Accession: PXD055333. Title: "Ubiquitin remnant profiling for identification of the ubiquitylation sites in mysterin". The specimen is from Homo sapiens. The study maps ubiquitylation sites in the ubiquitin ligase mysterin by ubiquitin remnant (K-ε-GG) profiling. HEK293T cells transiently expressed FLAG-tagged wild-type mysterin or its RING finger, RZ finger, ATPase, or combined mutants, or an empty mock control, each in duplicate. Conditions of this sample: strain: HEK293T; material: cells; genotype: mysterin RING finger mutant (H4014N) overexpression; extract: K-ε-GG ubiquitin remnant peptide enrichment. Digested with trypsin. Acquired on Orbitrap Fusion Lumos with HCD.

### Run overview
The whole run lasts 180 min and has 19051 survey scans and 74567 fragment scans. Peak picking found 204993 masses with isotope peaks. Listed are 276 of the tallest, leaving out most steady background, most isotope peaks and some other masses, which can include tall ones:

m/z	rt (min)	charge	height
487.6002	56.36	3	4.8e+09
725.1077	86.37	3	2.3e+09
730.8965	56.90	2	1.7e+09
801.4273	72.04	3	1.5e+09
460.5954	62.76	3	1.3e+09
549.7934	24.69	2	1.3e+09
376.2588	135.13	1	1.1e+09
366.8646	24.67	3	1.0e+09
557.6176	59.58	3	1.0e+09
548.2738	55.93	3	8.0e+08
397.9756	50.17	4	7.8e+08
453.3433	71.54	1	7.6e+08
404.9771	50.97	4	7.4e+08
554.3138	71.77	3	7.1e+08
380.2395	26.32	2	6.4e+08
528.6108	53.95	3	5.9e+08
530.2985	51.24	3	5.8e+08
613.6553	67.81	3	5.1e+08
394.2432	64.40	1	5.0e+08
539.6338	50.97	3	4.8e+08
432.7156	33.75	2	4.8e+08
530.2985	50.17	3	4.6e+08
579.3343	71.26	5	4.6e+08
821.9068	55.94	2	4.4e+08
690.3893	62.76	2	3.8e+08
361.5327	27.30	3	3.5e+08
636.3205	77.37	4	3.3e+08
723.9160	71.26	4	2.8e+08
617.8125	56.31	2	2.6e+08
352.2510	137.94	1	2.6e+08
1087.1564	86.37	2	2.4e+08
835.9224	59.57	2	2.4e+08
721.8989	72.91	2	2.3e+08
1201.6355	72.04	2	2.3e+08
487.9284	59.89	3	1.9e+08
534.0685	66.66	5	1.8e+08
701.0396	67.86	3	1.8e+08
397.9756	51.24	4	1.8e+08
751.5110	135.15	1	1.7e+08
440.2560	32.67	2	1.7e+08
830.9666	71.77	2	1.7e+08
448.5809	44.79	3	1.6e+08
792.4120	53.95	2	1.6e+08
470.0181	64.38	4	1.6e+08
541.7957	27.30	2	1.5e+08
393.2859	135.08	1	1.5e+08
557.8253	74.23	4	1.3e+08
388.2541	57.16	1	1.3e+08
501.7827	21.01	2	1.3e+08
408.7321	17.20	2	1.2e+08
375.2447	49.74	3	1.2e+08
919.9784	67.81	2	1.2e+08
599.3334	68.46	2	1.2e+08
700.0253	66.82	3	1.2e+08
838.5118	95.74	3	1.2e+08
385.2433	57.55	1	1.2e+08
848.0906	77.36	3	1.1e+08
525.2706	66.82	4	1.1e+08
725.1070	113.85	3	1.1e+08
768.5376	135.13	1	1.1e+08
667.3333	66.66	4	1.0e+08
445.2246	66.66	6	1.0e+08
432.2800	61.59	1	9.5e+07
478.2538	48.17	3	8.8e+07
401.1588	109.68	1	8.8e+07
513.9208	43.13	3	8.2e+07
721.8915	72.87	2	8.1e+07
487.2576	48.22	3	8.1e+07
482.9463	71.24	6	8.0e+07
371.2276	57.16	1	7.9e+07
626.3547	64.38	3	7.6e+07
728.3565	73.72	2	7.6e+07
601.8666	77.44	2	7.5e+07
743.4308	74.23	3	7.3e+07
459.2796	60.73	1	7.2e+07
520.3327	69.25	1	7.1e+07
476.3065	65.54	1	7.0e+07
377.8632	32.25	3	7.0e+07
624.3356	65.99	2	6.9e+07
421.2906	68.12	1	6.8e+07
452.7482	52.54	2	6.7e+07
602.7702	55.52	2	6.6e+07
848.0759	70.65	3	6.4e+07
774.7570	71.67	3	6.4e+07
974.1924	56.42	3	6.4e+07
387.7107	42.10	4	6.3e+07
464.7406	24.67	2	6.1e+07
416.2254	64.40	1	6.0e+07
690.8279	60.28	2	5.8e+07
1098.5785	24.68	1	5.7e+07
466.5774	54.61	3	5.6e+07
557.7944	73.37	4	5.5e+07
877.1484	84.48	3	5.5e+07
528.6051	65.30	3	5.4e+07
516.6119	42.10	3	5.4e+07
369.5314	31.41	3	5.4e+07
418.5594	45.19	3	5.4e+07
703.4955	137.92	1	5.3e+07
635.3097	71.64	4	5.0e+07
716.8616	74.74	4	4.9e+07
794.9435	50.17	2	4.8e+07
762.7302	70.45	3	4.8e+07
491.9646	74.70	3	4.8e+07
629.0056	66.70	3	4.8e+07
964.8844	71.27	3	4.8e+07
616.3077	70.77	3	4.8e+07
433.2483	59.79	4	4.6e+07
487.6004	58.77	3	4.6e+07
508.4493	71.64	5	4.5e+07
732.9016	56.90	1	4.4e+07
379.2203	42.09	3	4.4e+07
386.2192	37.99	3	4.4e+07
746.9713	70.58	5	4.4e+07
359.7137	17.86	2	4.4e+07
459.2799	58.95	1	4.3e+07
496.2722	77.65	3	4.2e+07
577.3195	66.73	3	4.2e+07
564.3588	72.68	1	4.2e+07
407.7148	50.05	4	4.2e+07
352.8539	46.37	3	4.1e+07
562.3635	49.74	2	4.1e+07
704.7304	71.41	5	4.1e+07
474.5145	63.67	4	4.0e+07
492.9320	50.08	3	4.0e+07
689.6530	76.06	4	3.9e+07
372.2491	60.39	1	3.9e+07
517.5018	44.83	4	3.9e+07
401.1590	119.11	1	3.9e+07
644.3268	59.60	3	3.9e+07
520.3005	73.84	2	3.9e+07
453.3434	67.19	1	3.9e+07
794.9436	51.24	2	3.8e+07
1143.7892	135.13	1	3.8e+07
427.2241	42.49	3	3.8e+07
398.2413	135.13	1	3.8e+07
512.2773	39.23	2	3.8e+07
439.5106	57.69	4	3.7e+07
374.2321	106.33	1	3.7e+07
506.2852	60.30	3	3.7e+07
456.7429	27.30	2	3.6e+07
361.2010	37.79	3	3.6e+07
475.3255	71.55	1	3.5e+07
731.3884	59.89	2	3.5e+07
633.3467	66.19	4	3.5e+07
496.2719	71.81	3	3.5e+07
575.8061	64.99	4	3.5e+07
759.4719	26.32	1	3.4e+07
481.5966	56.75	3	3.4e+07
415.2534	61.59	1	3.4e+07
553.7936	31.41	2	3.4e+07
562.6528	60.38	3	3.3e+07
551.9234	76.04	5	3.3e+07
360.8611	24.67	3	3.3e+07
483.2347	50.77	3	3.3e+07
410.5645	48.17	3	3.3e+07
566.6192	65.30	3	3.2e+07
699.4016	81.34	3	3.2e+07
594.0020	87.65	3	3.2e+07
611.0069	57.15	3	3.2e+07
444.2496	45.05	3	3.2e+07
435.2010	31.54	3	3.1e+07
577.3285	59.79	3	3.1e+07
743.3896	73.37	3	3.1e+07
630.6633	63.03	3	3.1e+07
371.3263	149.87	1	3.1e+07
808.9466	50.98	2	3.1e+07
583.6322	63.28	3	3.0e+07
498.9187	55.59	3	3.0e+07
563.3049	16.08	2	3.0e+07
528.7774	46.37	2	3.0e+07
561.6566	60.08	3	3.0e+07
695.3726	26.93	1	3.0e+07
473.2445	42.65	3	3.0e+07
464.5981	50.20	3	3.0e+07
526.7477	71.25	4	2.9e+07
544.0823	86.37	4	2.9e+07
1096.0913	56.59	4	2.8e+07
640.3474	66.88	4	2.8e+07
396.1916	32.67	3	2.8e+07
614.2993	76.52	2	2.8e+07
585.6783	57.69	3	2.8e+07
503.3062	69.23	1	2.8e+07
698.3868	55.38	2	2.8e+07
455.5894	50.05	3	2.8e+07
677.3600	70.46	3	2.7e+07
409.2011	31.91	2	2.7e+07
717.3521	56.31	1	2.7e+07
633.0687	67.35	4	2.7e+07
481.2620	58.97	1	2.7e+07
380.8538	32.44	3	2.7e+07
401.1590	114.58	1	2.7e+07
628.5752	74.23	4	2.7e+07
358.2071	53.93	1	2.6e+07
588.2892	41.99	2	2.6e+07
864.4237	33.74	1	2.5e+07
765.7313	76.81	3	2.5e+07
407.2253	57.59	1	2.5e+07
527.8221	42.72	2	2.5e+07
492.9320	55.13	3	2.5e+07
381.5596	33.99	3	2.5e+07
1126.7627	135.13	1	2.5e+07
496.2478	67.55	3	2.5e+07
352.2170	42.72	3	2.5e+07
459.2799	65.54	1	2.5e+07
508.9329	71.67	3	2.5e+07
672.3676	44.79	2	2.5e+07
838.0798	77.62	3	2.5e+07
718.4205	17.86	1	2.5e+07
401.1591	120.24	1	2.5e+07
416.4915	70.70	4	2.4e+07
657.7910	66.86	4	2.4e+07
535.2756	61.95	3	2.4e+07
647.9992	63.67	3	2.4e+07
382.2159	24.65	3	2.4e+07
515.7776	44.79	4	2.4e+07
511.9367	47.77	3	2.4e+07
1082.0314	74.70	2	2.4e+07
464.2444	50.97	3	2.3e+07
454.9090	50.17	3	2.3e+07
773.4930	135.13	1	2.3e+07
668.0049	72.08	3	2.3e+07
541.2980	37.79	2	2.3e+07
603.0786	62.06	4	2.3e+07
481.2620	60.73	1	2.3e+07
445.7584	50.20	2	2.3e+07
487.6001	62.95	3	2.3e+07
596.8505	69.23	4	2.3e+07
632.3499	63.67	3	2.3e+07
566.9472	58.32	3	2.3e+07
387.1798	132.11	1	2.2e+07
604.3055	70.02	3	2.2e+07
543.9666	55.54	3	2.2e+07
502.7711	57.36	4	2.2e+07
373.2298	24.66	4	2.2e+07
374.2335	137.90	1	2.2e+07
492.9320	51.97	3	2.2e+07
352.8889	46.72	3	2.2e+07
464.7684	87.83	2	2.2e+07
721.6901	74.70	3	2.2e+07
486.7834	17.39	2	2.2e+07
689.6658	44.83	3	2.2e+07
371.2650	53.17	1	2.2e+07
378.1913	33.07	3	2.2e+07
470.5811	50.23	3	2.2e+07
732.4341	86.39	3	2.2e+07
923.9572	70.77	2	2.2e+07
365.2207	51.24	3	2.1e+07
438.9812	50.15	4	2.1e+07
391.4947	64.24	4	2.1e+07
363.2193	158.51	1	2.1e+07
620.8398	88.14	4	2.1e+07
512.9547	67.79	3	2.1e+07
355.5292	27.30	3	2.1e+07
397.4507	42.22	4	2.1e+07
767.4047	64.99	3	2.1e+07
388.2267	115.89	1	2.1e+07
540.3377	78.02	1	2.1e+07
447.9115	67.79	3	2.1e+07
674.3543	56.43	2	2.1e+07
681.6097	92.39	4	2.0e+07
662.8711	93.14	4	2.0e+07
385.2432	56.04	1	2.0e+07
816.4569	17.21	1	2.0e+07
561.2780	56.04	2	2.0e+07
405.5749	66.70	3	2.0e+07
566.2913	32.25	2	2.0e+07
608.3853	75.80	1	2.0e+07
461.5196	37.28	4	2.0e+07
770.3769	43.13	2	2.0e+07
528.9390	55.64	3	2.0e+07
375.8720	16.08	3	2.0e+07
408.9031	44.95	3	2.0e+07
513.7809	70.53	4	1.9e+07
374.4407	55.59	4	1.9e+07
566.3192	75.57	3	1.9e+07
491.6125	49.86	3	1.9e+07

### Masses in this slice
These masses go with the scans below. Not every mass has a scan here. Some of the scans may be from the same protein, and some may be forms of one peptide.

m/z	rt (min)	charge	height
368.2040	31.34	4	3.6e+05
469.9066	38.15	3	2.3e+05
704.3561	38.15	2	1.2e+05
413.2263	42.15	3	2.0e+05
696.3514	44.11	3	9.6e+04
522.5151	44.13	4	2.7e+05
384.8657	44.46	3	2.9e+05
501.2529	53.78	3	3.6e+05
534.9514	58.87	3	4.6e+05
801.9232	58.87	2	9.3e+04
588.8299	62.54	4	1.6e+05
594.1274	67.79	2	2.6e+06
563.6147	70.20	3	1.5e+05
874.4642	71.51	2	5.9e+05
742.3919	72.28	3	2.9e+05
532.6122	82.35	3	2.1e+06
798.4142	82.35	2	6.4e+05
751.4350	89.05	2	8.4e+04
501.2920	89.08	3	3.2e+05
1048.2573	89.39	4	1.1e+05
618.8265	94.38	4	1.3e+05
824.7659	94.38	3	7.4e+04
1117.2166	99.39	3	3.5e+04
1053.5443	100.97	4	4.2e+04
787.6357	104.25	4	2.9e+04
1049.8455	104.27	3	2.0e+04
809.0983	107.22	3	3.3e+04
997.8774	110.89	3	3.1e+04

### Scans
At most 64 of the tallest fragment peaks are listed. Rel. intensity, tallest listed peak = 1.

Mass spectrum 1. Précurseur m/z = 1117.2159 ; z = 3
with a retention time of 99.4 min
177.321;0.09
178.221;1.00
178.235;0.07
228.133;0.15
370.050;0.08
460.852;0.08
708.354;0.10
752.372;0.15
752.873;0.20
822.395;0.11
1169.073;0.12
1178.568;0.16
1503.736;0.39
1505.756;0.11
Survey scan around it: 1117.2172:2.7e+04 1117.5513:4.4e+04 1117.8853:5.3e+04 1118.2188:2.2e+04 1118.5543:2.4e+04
Peak annotations: 228.133 [b2], 708.354 [y5], 752.372 [y13^2+], 752.873 [y13^2+ 13C], 822.395 [y7], 1178.568 [y10], 1503.736 [y13]
Peptide call: INLSEQTDITDLFGADLPVEGGK[GG]GGEFAWR - toss-up, 60%; else other - toss-up, 40%
From: Midasin (MDN1, Q9NU22), if the peptide is right

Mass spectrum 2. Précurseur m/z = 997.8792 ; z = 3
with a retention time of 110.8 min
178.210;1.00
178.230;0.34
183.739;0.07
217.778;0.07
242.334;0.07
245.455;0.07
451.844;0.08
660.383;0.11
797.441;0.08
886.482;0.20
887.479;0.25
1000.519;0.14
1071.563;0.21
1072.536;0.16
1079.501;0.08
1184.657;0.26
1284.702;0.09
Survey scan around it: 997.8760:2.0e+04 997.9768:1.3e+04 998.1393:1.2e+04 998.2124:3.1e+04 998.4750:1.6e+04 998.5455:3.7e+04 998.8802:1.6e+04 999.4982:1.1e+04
Peak annotations: 660.383 [y5], 797.441 [b7], 886.482 [y7], 1000.519 [y8], 1071.563 [y9], 1184.657 [y10]
Peptide call: LLEEAQLQDLEK[GG]ALVLANPEVSLWR - very likely, 90%
From: Midasin (MDN1, Q9NU22)

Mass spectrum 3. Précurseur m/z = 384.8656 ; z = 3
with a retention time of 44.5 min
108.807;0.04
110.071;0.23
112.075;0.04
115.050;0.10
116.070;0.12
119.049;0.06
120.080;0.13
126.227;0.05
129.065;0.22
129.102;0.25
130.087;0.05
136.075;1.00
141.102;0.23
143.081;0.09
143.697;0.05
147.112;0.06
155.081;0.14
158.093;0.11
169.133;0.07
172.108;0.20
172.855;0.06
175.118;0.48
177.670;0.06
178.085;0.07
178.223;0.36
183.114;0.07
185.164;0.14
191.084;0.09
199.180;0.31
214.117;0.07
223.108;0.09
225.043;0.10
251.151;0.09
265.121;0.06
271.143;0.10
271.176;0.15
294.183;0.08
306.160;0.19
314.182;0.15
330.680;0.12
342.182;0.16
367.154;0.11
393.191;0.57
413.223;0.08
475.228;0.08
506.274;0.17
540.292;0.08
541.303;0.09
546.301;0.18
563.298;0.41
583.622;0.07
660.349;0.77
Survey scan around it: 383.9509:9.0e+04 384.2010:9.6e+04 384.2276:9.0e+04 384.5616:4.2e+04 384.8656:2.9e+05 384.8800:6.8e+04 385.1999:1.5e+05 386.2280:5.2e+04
Peak annotations: 136.075 [immonium Y], 155.081 [PG internal], 158.093 [y1-NH3], 175.118 [y1], 223.108 [a2], 306.160 [y2], 330.680 [y6^2+], 393.191 [y3], 475.228 [b3-H2O], 506.274 [y4], 563.298 [y5], 660.349 [y6]
Peptide call: YSK[GG]PGLSMR - near certain, 98%
From: Ribosome quality control complex subunit TCF25 (TCF25, Q9BQ70)

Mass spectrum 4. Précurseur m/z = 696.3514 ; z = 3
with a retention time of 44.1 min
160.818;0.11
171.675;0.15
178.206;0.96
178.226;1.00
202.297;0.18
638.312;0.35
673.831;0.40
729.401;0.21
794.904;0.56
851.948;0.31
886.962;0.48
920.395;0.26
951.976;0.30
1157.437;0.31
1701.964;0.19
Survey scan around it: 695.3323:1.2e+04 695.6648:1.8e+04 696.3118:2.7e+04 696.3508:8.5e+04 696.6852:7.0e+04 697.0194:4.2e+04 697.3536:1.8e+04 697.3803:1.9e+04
Peak annotations: 638.312 [y11^2+], 673.831 [y12^2+], 794.904 [y13^2+], 886.962 [y15^2+]
Peptide call: NAEAIK[GG]AGGQINHDLHER - toss-up, 60%; else other - toss-up, 40%
From: Midasin (MDN1, Q9NU22), if the peptide is right

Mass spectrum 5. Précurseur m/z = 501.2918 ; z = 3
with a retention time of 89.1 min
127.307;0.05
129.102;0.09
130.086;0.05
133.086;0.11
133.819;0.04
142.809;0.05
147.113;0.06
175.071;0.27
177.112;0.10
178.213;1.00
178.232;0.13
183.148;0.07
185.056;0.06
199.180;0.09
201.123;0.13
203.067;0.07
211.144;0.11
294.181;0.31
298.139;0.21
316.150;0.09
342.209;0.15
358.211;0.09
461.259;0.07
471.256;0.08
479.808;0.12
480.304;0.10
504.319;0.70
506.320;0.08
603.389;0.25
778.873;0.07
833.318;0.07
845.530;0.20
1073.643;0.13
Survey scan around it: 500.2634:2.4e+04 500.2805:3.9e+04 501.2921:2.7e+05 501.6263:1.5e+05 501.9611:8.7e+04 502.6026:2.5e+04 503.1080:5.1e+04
Peak annotations: 129.102 [y1-H2O], 130.086 [y1-NH3], 147.113 [y1], 175.071 [a2], 183.148 [PI-CO internal], 185.056 [b2-H2O], 201.123 [SI internal], 203.067 [b2], 211.144 [PI internal], 294.181 [y2], 298.139 [b3-H2O], 316.150 [b3], 358.211 [PIF internal], 471.256 [DIK[GG] internal], 479.808 [y7^2+], 504.319 [y4], 603.389 [y5], 845.530 [y6], 1073.643 [y8]
Peptide call: DSILDIK[GG]VPIFK - near certain, 99%
From: Midasin (MDN1, Q9NU22)

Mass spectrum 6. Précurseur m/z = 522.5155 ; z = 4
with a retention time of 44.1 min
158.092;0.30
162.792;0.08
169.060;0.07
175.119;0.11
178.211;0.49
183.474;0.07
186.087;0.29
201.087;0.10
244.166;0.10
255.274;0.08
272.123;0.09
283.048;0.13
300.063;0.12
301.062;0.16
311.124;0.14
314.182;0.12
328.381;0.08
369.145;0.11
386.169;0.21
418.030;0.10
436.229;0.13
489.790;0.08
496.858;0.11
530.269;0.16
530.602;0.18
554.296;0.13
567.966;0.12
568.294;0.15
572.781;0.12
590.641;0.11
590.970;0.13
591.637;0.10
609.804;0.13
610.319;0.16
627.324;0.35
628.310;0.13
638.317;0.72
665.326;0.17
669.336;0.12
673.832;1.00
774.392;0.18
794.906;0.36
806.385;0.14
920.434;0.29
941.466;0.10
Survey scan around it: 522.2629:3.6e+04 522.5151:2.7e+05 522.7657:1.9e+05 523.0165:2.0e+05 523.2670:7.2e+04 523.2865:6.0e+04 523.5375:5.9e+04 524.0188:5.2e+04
Peak annotations: 158.092 [a2], 169.060 [b2-NH3], 175.119 [y1], 186.087 [b2], 201.087 [AE internal], 272.123 [AEA internal], 314.182 [K[GG]A internal], 369.145 [b4-NH3], 386.169 [b4], 530.269 [y13^3+], 530.602 [y13^3+ 13C], 554.296 [y4], 567.966 [y14^3+], 572.781 [y9-NH3^2+], 591.637 [y15^3+], 609.804 [y10^2+], 638.317 [y11^2+], 665.326 [y12-NH3^2+], 669.336 [y5], 673.832 [y12^2+], 794.906 [y13^2+], 806.385 [y6], 920.434 [y7]
Peptide call: NAEAIK[GG]AGGQINHDLHER - near certain, 99%
From: Midasin (MDN1, Q9NU22)

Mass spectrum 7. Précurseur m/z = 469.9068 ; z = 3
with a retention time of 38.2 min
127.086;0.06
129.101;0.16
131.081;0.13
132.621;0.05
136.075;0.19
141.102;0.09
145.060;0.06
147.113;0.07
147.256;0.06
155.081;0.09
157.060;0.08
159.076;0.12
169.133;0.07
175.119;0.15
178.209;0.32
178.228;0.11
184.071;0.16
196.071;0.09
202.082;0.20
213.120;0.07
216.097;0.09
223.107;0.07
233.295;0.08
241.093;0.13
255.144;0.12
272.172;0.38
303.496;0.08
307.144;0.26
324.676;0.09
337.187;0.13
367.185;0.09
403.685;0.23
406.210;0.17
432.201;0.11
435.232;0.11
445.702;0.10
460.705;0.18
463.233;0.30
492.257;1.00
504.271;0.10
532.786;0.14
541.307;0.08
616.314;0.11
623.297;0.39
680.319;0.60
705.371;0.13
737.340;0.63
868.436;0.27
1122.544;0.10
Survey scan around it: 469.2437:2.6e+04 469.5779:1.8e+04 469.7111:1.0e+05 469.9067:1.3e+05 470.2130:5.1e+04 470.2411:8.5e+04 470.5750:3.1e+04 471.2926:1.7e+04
Peak annotations: 129.101 [y1-H2O], 131.081 [a2], 136.075 [immonium Y], 147.113 [y1], 159.076 [b2], 307.144 [y2], 406.210 [y3], 463.233 [y4], 532.786 [y8^2+], 705.371 [y5], 868.436 [y6]
Peptide call: ASQGPVYK[GG]GVC[Carbamidomethyl]K - near certain, 99%
From: Calcium-regulated heat-stable protein 1 (CARHSP1, Q9Y2V2)
Probably co-isolated: GGSGGMGYPR [z=2] - 175.119 [y1], 202.082 [b3], 272.172 [y2], 435.232 [y3], 492.257 [y4], 623.297 [y5], 680.319 [y6], 737.340 [y7]

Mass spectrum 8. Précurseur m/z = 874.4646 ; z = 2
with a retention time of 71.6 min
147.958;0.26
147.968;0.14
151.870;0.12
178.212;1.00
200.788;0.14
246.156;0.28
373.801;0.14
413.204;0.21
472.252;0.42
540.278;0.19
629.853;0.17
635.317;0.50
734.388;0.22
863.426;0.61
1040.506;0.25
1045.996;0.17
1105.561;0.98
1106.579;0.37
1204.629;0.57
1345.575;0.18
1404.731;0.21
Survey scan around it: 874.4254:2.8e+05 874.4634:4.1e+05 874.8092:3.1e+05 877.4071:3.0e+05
Peak annotations: 246.156 [y2], 413.204 [b4-H2O], 472.252 [y4], 635.317 [y5], 734.388 [y6], 863.426 [y7], 1105.561 [y8], 1204.629 [y9], 1404.731 [y11]
Peptide call: ELTSLVK[GG]EVYPEAR - near certain, 99%
From: Histone deacetylase complex subunit SAP18 (SAP18, O00422)

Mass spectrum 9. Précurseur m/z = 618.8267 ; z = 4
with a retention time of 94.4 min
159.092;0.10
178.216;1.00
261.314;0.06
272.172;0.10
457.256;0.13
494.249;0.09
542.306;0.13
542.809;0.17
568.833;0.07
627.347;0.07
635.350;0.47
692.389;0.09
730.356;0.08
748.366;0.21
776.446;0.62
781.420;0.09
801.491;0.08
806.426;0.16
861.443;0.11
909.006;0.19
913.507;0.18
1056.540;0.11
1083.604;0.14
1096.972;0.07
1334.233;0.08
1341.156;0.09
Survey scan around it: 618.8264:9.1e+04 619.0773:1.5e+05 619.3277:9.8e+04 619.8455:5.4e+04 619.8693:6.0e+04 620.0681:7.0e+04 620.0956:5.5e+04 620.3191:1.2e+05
Peak annotations: 159.092 [immonium W], 272.172 [y2], 457.256 [y7^2+], 494.249 [WGIH internal], 542.306 [y9^2+], 542.809 [y9^2+ 13C], 635.350 [y10^2+], 730.356 [b6-H2O], 748.366 [b6], 776.446 [y6], 806.426 [y13^2+], 861.443 [b7], 913.507 [y7], 1083.604 [y9]
Peptide call: AK[GG]EFTGIDNLWGIHPFFIPR - very likely, 90%
From: Midasin (MDN1, Q9NU22)

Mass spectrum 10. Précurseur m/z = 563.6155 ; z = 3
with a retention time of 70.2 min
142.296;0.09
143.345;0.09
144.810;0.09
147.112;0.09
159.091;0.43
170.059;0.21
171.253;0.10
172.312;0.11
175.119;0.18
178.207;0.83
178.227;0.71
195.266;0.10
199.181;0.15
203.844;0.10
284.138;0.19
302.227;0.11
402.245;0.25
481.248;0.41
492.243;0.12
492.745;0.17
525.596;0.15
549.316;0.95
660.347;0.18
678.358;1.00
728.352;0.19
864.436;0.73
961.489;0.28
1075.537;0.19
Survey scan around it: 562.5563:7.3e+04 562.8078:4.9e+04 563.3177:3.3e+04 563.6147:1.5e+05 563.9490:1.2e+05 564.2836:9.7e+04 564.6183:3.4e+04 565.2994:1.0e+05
Peak annotations: 159.091 [immonium W], 175.119 [y1], 284.138 [PW internal], 402.245 [y3], 481.248 [y7^2+], 549.316 [y4], 660.347 [y5-H2O], 678.358 [y5], 728.352 [b6], 864.436 [y6], 961.489 [y7], 1075.537 [y9]
Peptide call: WGQK[GG]GGPWEFNLR - near certain, 99%
From: Midasin (MDN1, Q9NU22)

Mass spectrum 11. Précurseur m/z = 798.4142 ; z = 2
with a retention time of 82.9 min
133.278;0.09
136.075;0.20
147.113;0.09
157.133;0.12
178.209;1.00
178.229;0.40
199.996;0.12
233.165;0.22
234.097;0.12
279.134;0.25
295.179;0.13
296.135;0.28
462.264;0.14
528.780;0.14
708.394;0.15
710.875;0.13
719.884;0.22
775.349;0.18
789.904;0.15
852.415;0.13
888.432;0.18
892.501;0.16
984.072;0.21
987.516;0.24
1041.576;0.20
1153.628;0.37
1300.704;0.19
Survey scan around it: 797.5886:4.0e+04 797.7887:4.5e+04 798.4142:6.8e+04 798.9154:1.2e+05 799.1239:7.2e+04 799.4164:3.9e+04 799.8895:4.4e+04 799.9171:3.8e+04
Peak annotations: 147.113 [y1], 296.135 [b3], 462.264 [y4], 708.394 [y6], 710.875 [y12-NH3^2+], 775.349 [b7], 789.904 [prec-NH3^2+], 888.432 [b8], 892.501 [y8], 987.516 [b9], 1153.628 [y10], 1300.704 [y11]
Peptide call: GTHFNFAIVFTDVK - near certain, 99%
From: Histone deacetylase complex subunit SAP18 (SAP18, O00422)

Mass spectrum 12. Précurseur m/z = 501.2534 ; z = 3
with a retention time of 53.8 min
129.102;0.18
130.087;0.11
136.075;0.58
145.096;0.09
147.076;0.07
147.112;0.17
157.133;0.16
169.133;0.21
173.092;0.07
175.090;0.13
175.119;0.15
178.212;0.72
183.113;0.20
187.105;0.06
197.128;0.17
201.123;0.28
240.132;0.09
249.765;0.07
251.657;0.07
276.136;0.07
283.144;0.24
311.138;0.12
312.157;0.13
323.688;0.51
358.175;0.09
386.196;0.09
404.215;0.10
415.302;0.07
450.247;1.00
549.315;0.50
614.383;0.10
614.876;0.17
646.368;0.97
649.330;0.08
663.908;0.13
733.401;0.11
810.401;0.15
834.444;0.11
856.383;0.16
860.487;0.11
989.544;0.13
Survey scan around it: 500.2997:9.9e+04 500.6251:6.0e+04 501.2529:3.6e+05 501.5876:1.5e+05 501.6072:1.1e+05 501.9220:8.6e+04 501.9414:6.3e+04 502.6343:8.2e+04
Peak annotations: 136.075 [immonium Y], 169.133 [PV-CO internal], 175.119 [y1], 197.128 [PV internal], 276.136 [FQ internal], 283.144 [a2], 311.138 [b2], 323.688 [y5^2+], 358.175 [K[GG]D internal], 450.247 [y3], 549.315 [y4], 646.368 [y5], 733.401 [y6], 834.444 [y7], 856.383 [b6]
Peptide call: YFK[GG]DTSPVFQR - near certain, 99%
From: Midasin (MDN1, Q9NU22)

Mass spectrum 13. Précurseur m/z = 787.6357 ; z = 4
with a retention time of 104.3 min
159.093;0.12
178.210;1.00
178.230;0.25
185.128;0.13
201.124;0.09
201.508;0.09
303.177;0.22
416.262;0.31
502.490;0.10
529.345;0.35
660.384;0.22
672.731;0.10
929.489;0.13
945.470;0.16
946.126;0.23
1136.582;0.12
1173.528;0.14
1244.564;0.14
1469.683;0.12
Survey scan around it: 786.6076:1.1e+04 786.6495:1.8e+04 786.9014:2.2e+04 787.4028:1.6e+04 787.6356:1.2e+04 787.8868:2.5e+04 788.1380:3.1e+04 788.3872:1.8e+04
Peak annotations: 159.093 [immonium W], 185.128 [b2], 303.177 [y3], 416.262 [y4], 529.345 [y5], 660.384 [y6], 945.470 [y23^3+], 1244.564 [b20^2+]
Peptide call: LAEPTEK[GG]EYDWLQHLANDGYMLLAGR - very likely, 90%
From: Midasin (MDN1, Q9NU22)

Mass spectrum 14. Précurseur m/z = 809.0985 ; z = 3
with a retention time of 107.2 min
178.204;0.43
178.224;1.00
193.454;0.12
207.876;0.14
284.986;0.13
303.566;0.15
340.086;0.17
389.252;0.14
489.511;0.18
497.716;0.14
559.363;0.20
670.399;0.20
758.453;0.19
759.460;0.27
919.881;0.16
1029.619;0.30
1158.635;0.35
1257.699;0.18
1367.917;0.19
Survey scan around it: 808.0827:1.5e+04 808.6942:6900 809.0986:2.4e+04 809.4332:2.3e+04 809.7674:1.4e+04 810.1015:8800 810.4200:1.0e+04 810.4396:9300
Peak annotations: 389.252 [y2], 559.363 [y4], 670.399 [y5-NH3], 758.453 [y6], 1029.619 [y9], 1158.635 [y10], 1257.699 [y11]
Peptide call: MTENTLLFAFVEGTLAQAVK[GG]K - very likely, 85%; else other - long shot, 15%
From: Midasin (MDN1, Q9NU22)

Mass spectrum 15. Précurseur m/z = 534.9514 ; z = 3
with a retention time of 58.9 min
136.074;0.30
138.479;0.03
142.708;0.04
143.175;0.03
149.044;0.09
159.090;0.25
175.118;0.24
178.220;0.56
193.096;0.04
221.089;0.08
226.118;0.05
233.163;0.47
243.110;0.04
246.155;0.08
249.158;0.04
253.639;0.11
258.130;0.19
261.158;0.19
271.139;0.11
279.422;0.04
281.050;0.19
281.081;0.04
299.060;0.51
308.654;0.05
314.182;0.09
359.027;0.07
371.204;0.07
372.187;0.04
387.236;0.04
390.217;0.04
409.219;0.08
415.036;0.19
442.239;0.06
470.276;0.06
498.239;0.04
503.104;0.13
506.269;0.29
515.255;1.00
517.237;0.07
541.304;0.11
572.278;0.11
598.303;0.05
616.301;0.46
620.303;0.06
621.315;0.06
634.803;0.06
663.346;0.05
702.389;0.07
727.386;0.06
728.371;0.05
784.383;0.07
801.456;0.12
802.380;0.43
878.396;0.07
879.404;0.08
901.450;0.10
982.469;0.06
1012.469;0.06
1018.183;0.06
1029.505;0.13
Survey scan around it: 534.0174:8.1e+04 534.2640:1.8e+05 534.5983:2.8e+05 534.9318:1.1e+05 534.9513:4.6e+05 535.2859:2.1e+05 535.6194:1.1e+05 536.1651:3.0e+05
Peak annotations: 159.090 [immonium W], 175.118 [y1], 226.118 [PQ internal], 233.163 [a2], 258.130 [y4^2+], 261.158 [b2], 308.654 [y5^2+], 314.182 [b3-H2O], 371.204 [K[GG]Q internal], 442.239 [AK[GG]Q internal], 515.255 [y4], 541.304 [AK[GG]QV internal], 616.301 [y5], 702.389 [b5], 801.456 [b6], 802.380 [y6], 901.450 [y7], 1029.505 [y8]
Peptide call: FLAK[GG]QVWTPQDR - near certain, 99%
From: Midasin (MDN1, Q9NU22)

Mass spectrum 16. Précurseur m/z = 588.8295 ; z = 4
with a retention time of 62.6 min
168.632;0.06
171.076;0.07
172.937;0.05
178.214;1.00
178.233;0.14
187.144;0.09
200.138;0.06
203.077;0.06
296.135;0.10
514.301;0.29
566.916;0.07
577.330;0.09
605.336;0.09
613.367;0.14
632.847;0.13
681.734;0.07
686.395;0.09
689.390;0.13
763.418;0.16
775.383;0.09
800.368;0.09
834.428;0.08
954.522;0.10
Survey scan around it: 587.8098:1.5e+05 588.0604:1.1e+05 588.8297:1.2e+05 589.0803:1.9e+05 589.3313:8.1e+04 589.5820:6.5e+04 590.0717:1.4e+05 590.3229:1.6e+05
Peak annotations: 296.135 [b3], 514.301 [y5], 605.336 [b6], 613.367 [y6], 632.847 [y11^2+], 686.395 [y17^3+], 689.390 [y12^2+]
Peptide call: ASHPIVQK[GG]LIC[Carbamidomethyl]QHIVPGNVK - very likely, 90%
From: Midasin (MDN1, Q9NU22)

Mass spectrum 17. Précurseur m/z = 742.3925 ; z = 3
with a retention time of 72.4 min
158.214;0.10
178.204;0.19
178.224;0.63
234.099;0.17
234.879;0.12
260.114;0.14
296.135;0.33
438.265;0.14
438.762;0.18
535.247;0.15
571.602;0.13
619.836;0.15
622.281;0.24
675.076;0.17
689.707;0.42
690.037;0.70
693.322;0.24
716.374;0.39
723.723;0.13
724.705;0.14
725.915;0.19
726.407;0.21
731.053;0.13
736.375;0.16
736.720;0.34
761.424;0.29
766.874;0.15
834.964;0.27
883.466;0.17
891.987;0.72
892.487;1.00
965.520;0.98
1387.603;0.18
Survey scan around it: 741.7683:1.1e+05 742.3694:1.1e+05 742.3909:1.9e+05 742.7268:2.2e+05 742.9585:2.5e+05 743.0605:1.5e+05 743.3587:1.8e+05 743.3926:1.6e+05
Peak annotations: 296.135 [b3], 438.265 [y7^2+], 619.836 [y10^2+], 689.707 [y17^3+], 690.037 [y17^3+ 13C], 725.915 [y12^2+], 736.720 [prec-NH3^3+], 761.424 [y13^2+], 834.964 [y14^2+], 883.466 [y15-NH3^2+], 891.987 [y15^2+], 892.487 [y15^2+ 13C], 965.520 [y16^2+]
Peptide call: GTHFNFAIVFTDVKRPGYR - very likely, 90%
From: Histone deacetylase complex subunit SAP18 (SAP18, O00422)

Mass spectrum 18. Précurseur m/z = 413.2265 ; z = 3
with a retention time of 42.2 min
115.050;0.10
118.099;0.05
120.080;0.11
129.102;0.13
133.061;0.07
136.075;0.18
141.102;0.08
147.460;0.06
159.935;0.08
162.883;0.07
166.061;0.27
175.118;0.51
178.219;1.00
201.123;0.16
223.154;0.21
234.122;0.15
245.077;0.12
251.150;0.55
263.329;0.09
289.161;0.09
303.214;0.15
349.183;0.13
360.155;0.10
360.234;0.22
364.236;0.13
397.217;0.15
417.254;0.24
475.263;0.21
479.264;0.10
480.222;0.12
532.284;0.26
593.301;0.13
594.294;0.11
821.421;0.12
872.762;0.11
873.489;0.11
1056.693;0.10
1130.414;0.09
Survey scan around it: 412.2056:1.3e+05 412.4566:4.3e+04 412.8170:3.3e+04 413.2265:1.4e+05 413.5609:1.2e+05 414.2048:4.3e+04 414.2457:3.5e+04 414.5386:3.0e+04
Peak annotations: 175.118 [y1], 223.154 [a2], 251.150 [b2], 364.236 [b3], 417.254 [y2], 479.264 [b4], 480.222 [HLDN internal], 532.284 [y3], 593.301 [b5], 821.421 [b7]
Peptide call: IHLDNLDK[GG]R - near certain, 99%
From: Midasin (MDN1, Q9NU22)

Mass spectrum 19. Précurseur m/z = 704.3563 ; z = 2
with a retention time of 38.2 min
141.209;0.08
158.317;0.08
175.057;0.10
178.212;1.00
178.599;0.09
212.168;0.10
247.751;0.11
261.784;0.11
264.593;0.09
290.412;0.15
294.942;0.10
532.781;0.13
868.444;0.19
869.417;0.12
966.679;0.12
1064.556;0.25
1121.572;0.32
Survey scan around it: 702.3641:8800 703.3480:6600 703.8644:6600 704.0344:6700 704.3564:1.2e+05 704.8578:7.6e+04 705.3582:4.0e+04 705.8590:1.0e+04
Peak annotations: 532.781 [y8^2+], 868.444 [y6], 1064.556 [y8], 1121.572 [y9]
Peptide call: ASQGPVYK[GG]GVC[Carbamidomethyl]K - toss-up, 60%; else ASQGPVYKGVC[Carbamidomethyl]K[GG] - long shot, 25%
From: Calcium-regulated heat-stable protein 1 (CARHSP1, Q9Y2V2)

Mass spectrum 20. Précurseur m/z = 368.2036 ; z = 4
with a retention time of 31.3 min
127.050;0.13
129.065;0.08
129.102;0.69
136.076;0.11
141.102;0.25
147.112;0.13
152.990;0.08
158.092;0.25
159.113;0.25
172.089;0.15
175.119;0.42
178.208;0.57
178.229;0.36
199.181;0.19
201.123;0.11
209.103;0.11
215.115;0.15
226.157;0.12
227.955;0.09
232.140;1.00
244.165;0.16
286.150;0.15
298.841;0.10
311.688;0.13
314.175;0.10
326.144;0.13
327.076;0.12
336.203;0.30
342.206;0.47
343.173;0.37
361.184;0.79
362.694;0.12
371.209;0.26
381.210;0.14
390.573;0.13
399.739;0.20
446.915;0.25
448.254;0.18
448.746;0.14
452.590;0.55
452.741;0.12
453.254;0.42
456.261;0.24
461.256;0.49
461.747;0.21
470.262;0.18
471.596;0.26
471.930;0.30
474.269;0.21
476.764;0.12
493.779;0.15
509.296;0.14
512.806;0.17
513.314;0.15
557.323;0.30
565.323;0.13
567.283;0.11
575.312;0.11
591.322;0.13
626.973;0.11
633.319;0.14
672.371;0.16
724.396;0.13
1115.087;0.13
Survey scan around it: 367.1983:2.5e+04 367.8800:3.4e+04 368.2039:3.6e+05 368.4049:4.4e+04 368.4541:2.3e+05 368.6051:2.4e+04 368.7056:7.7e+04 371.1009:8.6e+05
Peak annotations: 158.092 [y1-NH3], 172.089 [y3-H2O^2+], 175.119 [y1], 215.115 [y2-NH3], 232.140 [y2], 286.150 [b2], 343.173 [y3-H2O], 361.184 [y3], 448.254 [b6^2+], 456.261 [y4-H2O], 474.269 [y4], 575.312 [y5], 672.371 [y6]
Peptide call: RENK[GG]RPTLEGR - near certain, 99%
From: Midasin (MDN1, Q9NU22)

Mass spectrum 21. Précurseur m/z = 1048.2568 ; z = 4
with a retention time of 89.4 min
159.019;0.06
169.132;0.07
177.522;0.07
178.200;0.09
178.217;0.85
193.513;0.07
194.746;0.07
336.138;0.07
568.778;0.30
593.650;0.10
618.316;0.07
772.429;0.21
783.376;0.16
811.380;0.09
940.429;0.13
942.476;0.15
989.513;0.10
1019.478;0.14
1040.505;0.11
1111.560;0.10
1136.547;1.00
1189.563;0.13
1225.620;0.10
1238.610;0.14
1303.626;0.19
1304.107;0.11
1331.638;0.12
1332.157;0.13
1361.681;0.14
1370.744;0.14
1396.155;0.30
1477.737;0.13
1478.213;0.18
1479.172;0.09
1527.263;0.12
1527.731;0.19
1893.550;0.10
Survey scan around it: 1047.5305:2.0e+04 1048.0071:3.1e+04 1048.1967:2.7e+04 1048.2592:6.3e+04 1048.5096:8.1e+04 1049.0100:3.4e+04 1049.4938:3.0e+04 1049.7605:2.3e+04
Peak annotations: 568.778 [y10^2+], 618.316 [y11^2+], 811.380 [y7], 940.429 [y8], 942.476 [b8], 1136.547 [y10], 1189.563 [y21^2+], 1225.620 [b11], 1238.610 [b23^2+], 1331.638 [b25^2+], 1396.155 [b26^2+], 1527.263 [b28^2+], 1527.731 [y13]
Peptide call: SK[GG]GHGFITPADGGPDIFLHISDVEGEYVPVEGDEVTYK as its M+1 isotope - very likely, 90%
From: Calcium-regulated heat-stable protein 1 (CARHSP1, Q9Y2V2)

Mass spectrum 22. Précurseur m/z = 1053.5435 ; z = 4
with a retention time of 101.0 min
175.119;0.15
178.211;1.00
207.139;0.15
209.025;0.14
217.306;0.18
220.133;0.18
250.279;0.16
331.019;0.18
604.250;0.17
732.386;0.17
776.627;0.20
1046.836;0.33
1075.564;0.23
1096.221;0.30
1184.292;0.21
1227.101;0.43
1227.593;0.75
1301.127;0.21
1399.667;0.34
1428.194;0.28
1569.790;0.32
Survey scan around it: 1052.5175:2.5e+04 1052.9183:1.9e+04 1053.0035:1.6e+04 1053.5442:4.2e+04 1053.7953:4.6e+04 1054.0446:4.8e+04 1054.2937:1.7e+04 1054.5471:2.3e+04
Peak annotations: 175.119 [y1], 732.386 [y6], 1046.836 [y27^3+], 1227.101 [y20^2+], 1227.593 [y20^2+ 13C], 1399.667 [y23^2+], 1428.194 [y24^2+], 1569.790 [y27^2+]
Peptide call: LGTLATALLAFPSVGPTFPTYYAHADTLC[Carbamidomethyl]SVK[GG]SEEVLR as its M+1 isotope - toss-up, 60%; else other - toss-up, 40%
From: Midasin (MDN1, Q9NU22), if the peptide is right

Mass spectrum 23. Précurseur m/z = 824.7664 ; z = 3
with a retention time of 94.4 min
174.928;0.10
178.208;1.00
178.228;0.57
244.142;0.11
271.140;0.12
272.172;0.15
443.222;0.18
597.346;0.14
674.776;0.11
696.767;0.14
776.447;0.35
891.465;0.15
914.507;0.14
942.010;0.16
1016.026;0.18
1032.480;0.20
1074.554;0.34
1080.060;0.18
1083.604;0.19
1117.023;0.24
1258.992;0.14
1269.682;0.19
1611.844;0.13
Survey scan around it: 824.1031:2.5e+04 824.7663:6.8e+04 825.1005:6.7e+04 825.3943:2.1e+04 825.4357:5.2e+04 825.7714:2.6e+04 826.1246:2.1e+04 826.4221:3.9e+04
Same neutral mass as scan 9, in a different charge state and at about the same time. The peaks in common include that scan's y2, y6 and y9.
Peak annotations: 272.172 [y2], 443.222 [b3], 776.447 [y6], 891.465 [y15^2+], 942.010 [y16^2+], 1080.060 [y18^2+], 1083.604 [y9], 1269.682 [y10], 1611.844 [y13]
Peptide call: AK[GG]EFTGIDNLWGIHPFFIPR - very likely, 90%
From: Midasin (MDN1, Q9NU22)

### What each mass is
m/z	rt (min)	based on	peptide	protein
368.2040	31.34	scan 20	RENK[GG]RPTLEGR	MDN1
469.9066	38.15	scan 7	ASQGPVYK[GG]GVC[Carbamidomethyl]K	CARHSP1
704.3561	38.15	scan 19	ASQGPVYK[GG]GVC[Carbamidomethyl]K (site uncertain)	CARHSP1
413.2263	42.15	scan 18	IHLDNLDK[GG]R	MDN1
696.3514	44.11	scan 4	NAEAIK[GG]AGGQINHDLHER (uncertain)	MDN1, if the peptide is right
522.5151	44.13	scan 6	NAEAIK[GG]AGGQINHDLHER	MDN1
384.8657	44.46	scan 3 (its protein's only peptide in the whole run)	YSK[GG]PGLSMR	TCF25 (rests on one peptide)
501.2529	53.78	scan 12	YFK[GG]DTSPVFQR	MDN1
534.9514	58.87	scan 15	FLAK[GG]QVWTPQDR	MDN1
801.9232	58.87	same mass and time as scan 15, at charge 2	FLAK[GG]QVWTPQDR	MDN1
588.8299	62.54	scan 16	ASHPIVQK[GG]LIC[Carbamidomethyl]QHIVPGNVK	MDN1
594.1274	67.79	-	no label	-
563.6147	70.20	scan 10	WGQK[GG]GGPWEFNLR	MDN1
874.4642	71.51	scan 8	ELTSLVK[GG]EVYPEAR	SAP18
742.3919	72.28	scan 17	GTHFNFAIVFTDVKRPGYR	SAP18
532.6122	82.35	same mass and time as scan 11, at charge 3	GTHFNFAIVFTDVK	SAP18
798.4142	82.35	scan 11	GTHFNFAIVFTDVK	SAP18
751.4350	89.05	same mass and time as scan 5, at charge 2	DSILDIK[GG]VPIFK	MDN1
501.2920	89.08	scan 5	DSILDIK[GG]VPIFK	MDN1
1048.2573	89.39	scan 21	SK[GG]GHGFITPADGGPDIFLHISDVEGEYVPVEGDEVTYK as its M+1 isotope	CARHSP1
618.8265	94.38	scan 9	AK[GG]EFTGIDNLWGIHPFFIPR	MDN1
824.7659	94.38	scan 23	AK[GG]EFTGIDNLWGIHPFFIPR	MDN1
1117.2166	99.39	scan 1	INLSEQTDITDLFGADLPVEGGK[GG]GGEFAWR (uncertain)	MDN1, if the peptide is right
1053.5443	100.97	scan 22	LGTLATALLAFPSVGPTFPTYYAHADTLC[Carbamidomethyl]SVK[GG]SEEVLR as its M+1 isotope (uncertain)	MDN1, if the peptide is right
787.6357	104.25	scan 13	LAEPTEK[GG]EYDWLQHLANDGYMLLAGR	MDN1
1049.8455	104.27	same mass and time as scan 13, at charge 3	LAEPTEK[GG]EYDWLQHLANDGYMLLAGR	MDN1
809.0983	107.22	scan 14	MTENTLLFAFVEGTLAQAVK[GG]K	MDN1
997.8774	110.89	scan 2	LLEEAQLQDLEK[GG]ALVLANPEVSLWR	MDN1

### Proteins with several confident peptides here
- Scans 2, 5, 6, 9, 10, 12, 13, 14, 15, 16, 18, 20 and 23: 12 peptides of Midasin (MDN1, Q9NU22). These scans cover residues 30-41, 76-93, 115-125, 222-246, 471-479, 533-543, 809-829, 1001-1020, 1284-1309, 1694-1713, 1937-1949 and 5535-5546 of its 5596 residues. Scans 1, 4 and 22 may belong here too.
- Scans 7, 19 and 21: 2 peptides of Calcium-regulated heat-stable protein 1 (CARHSP1, Q9Y2V2). These scans cover residues 57-68 and 73-110 of its 147 residues.
- Scans 8, 11 and 17: 3 peptides of Histone deacetylase complex subunit SAP18 (SAP18, O00422). These scans cover residues 68-81 and 84-102 of its 153 residues.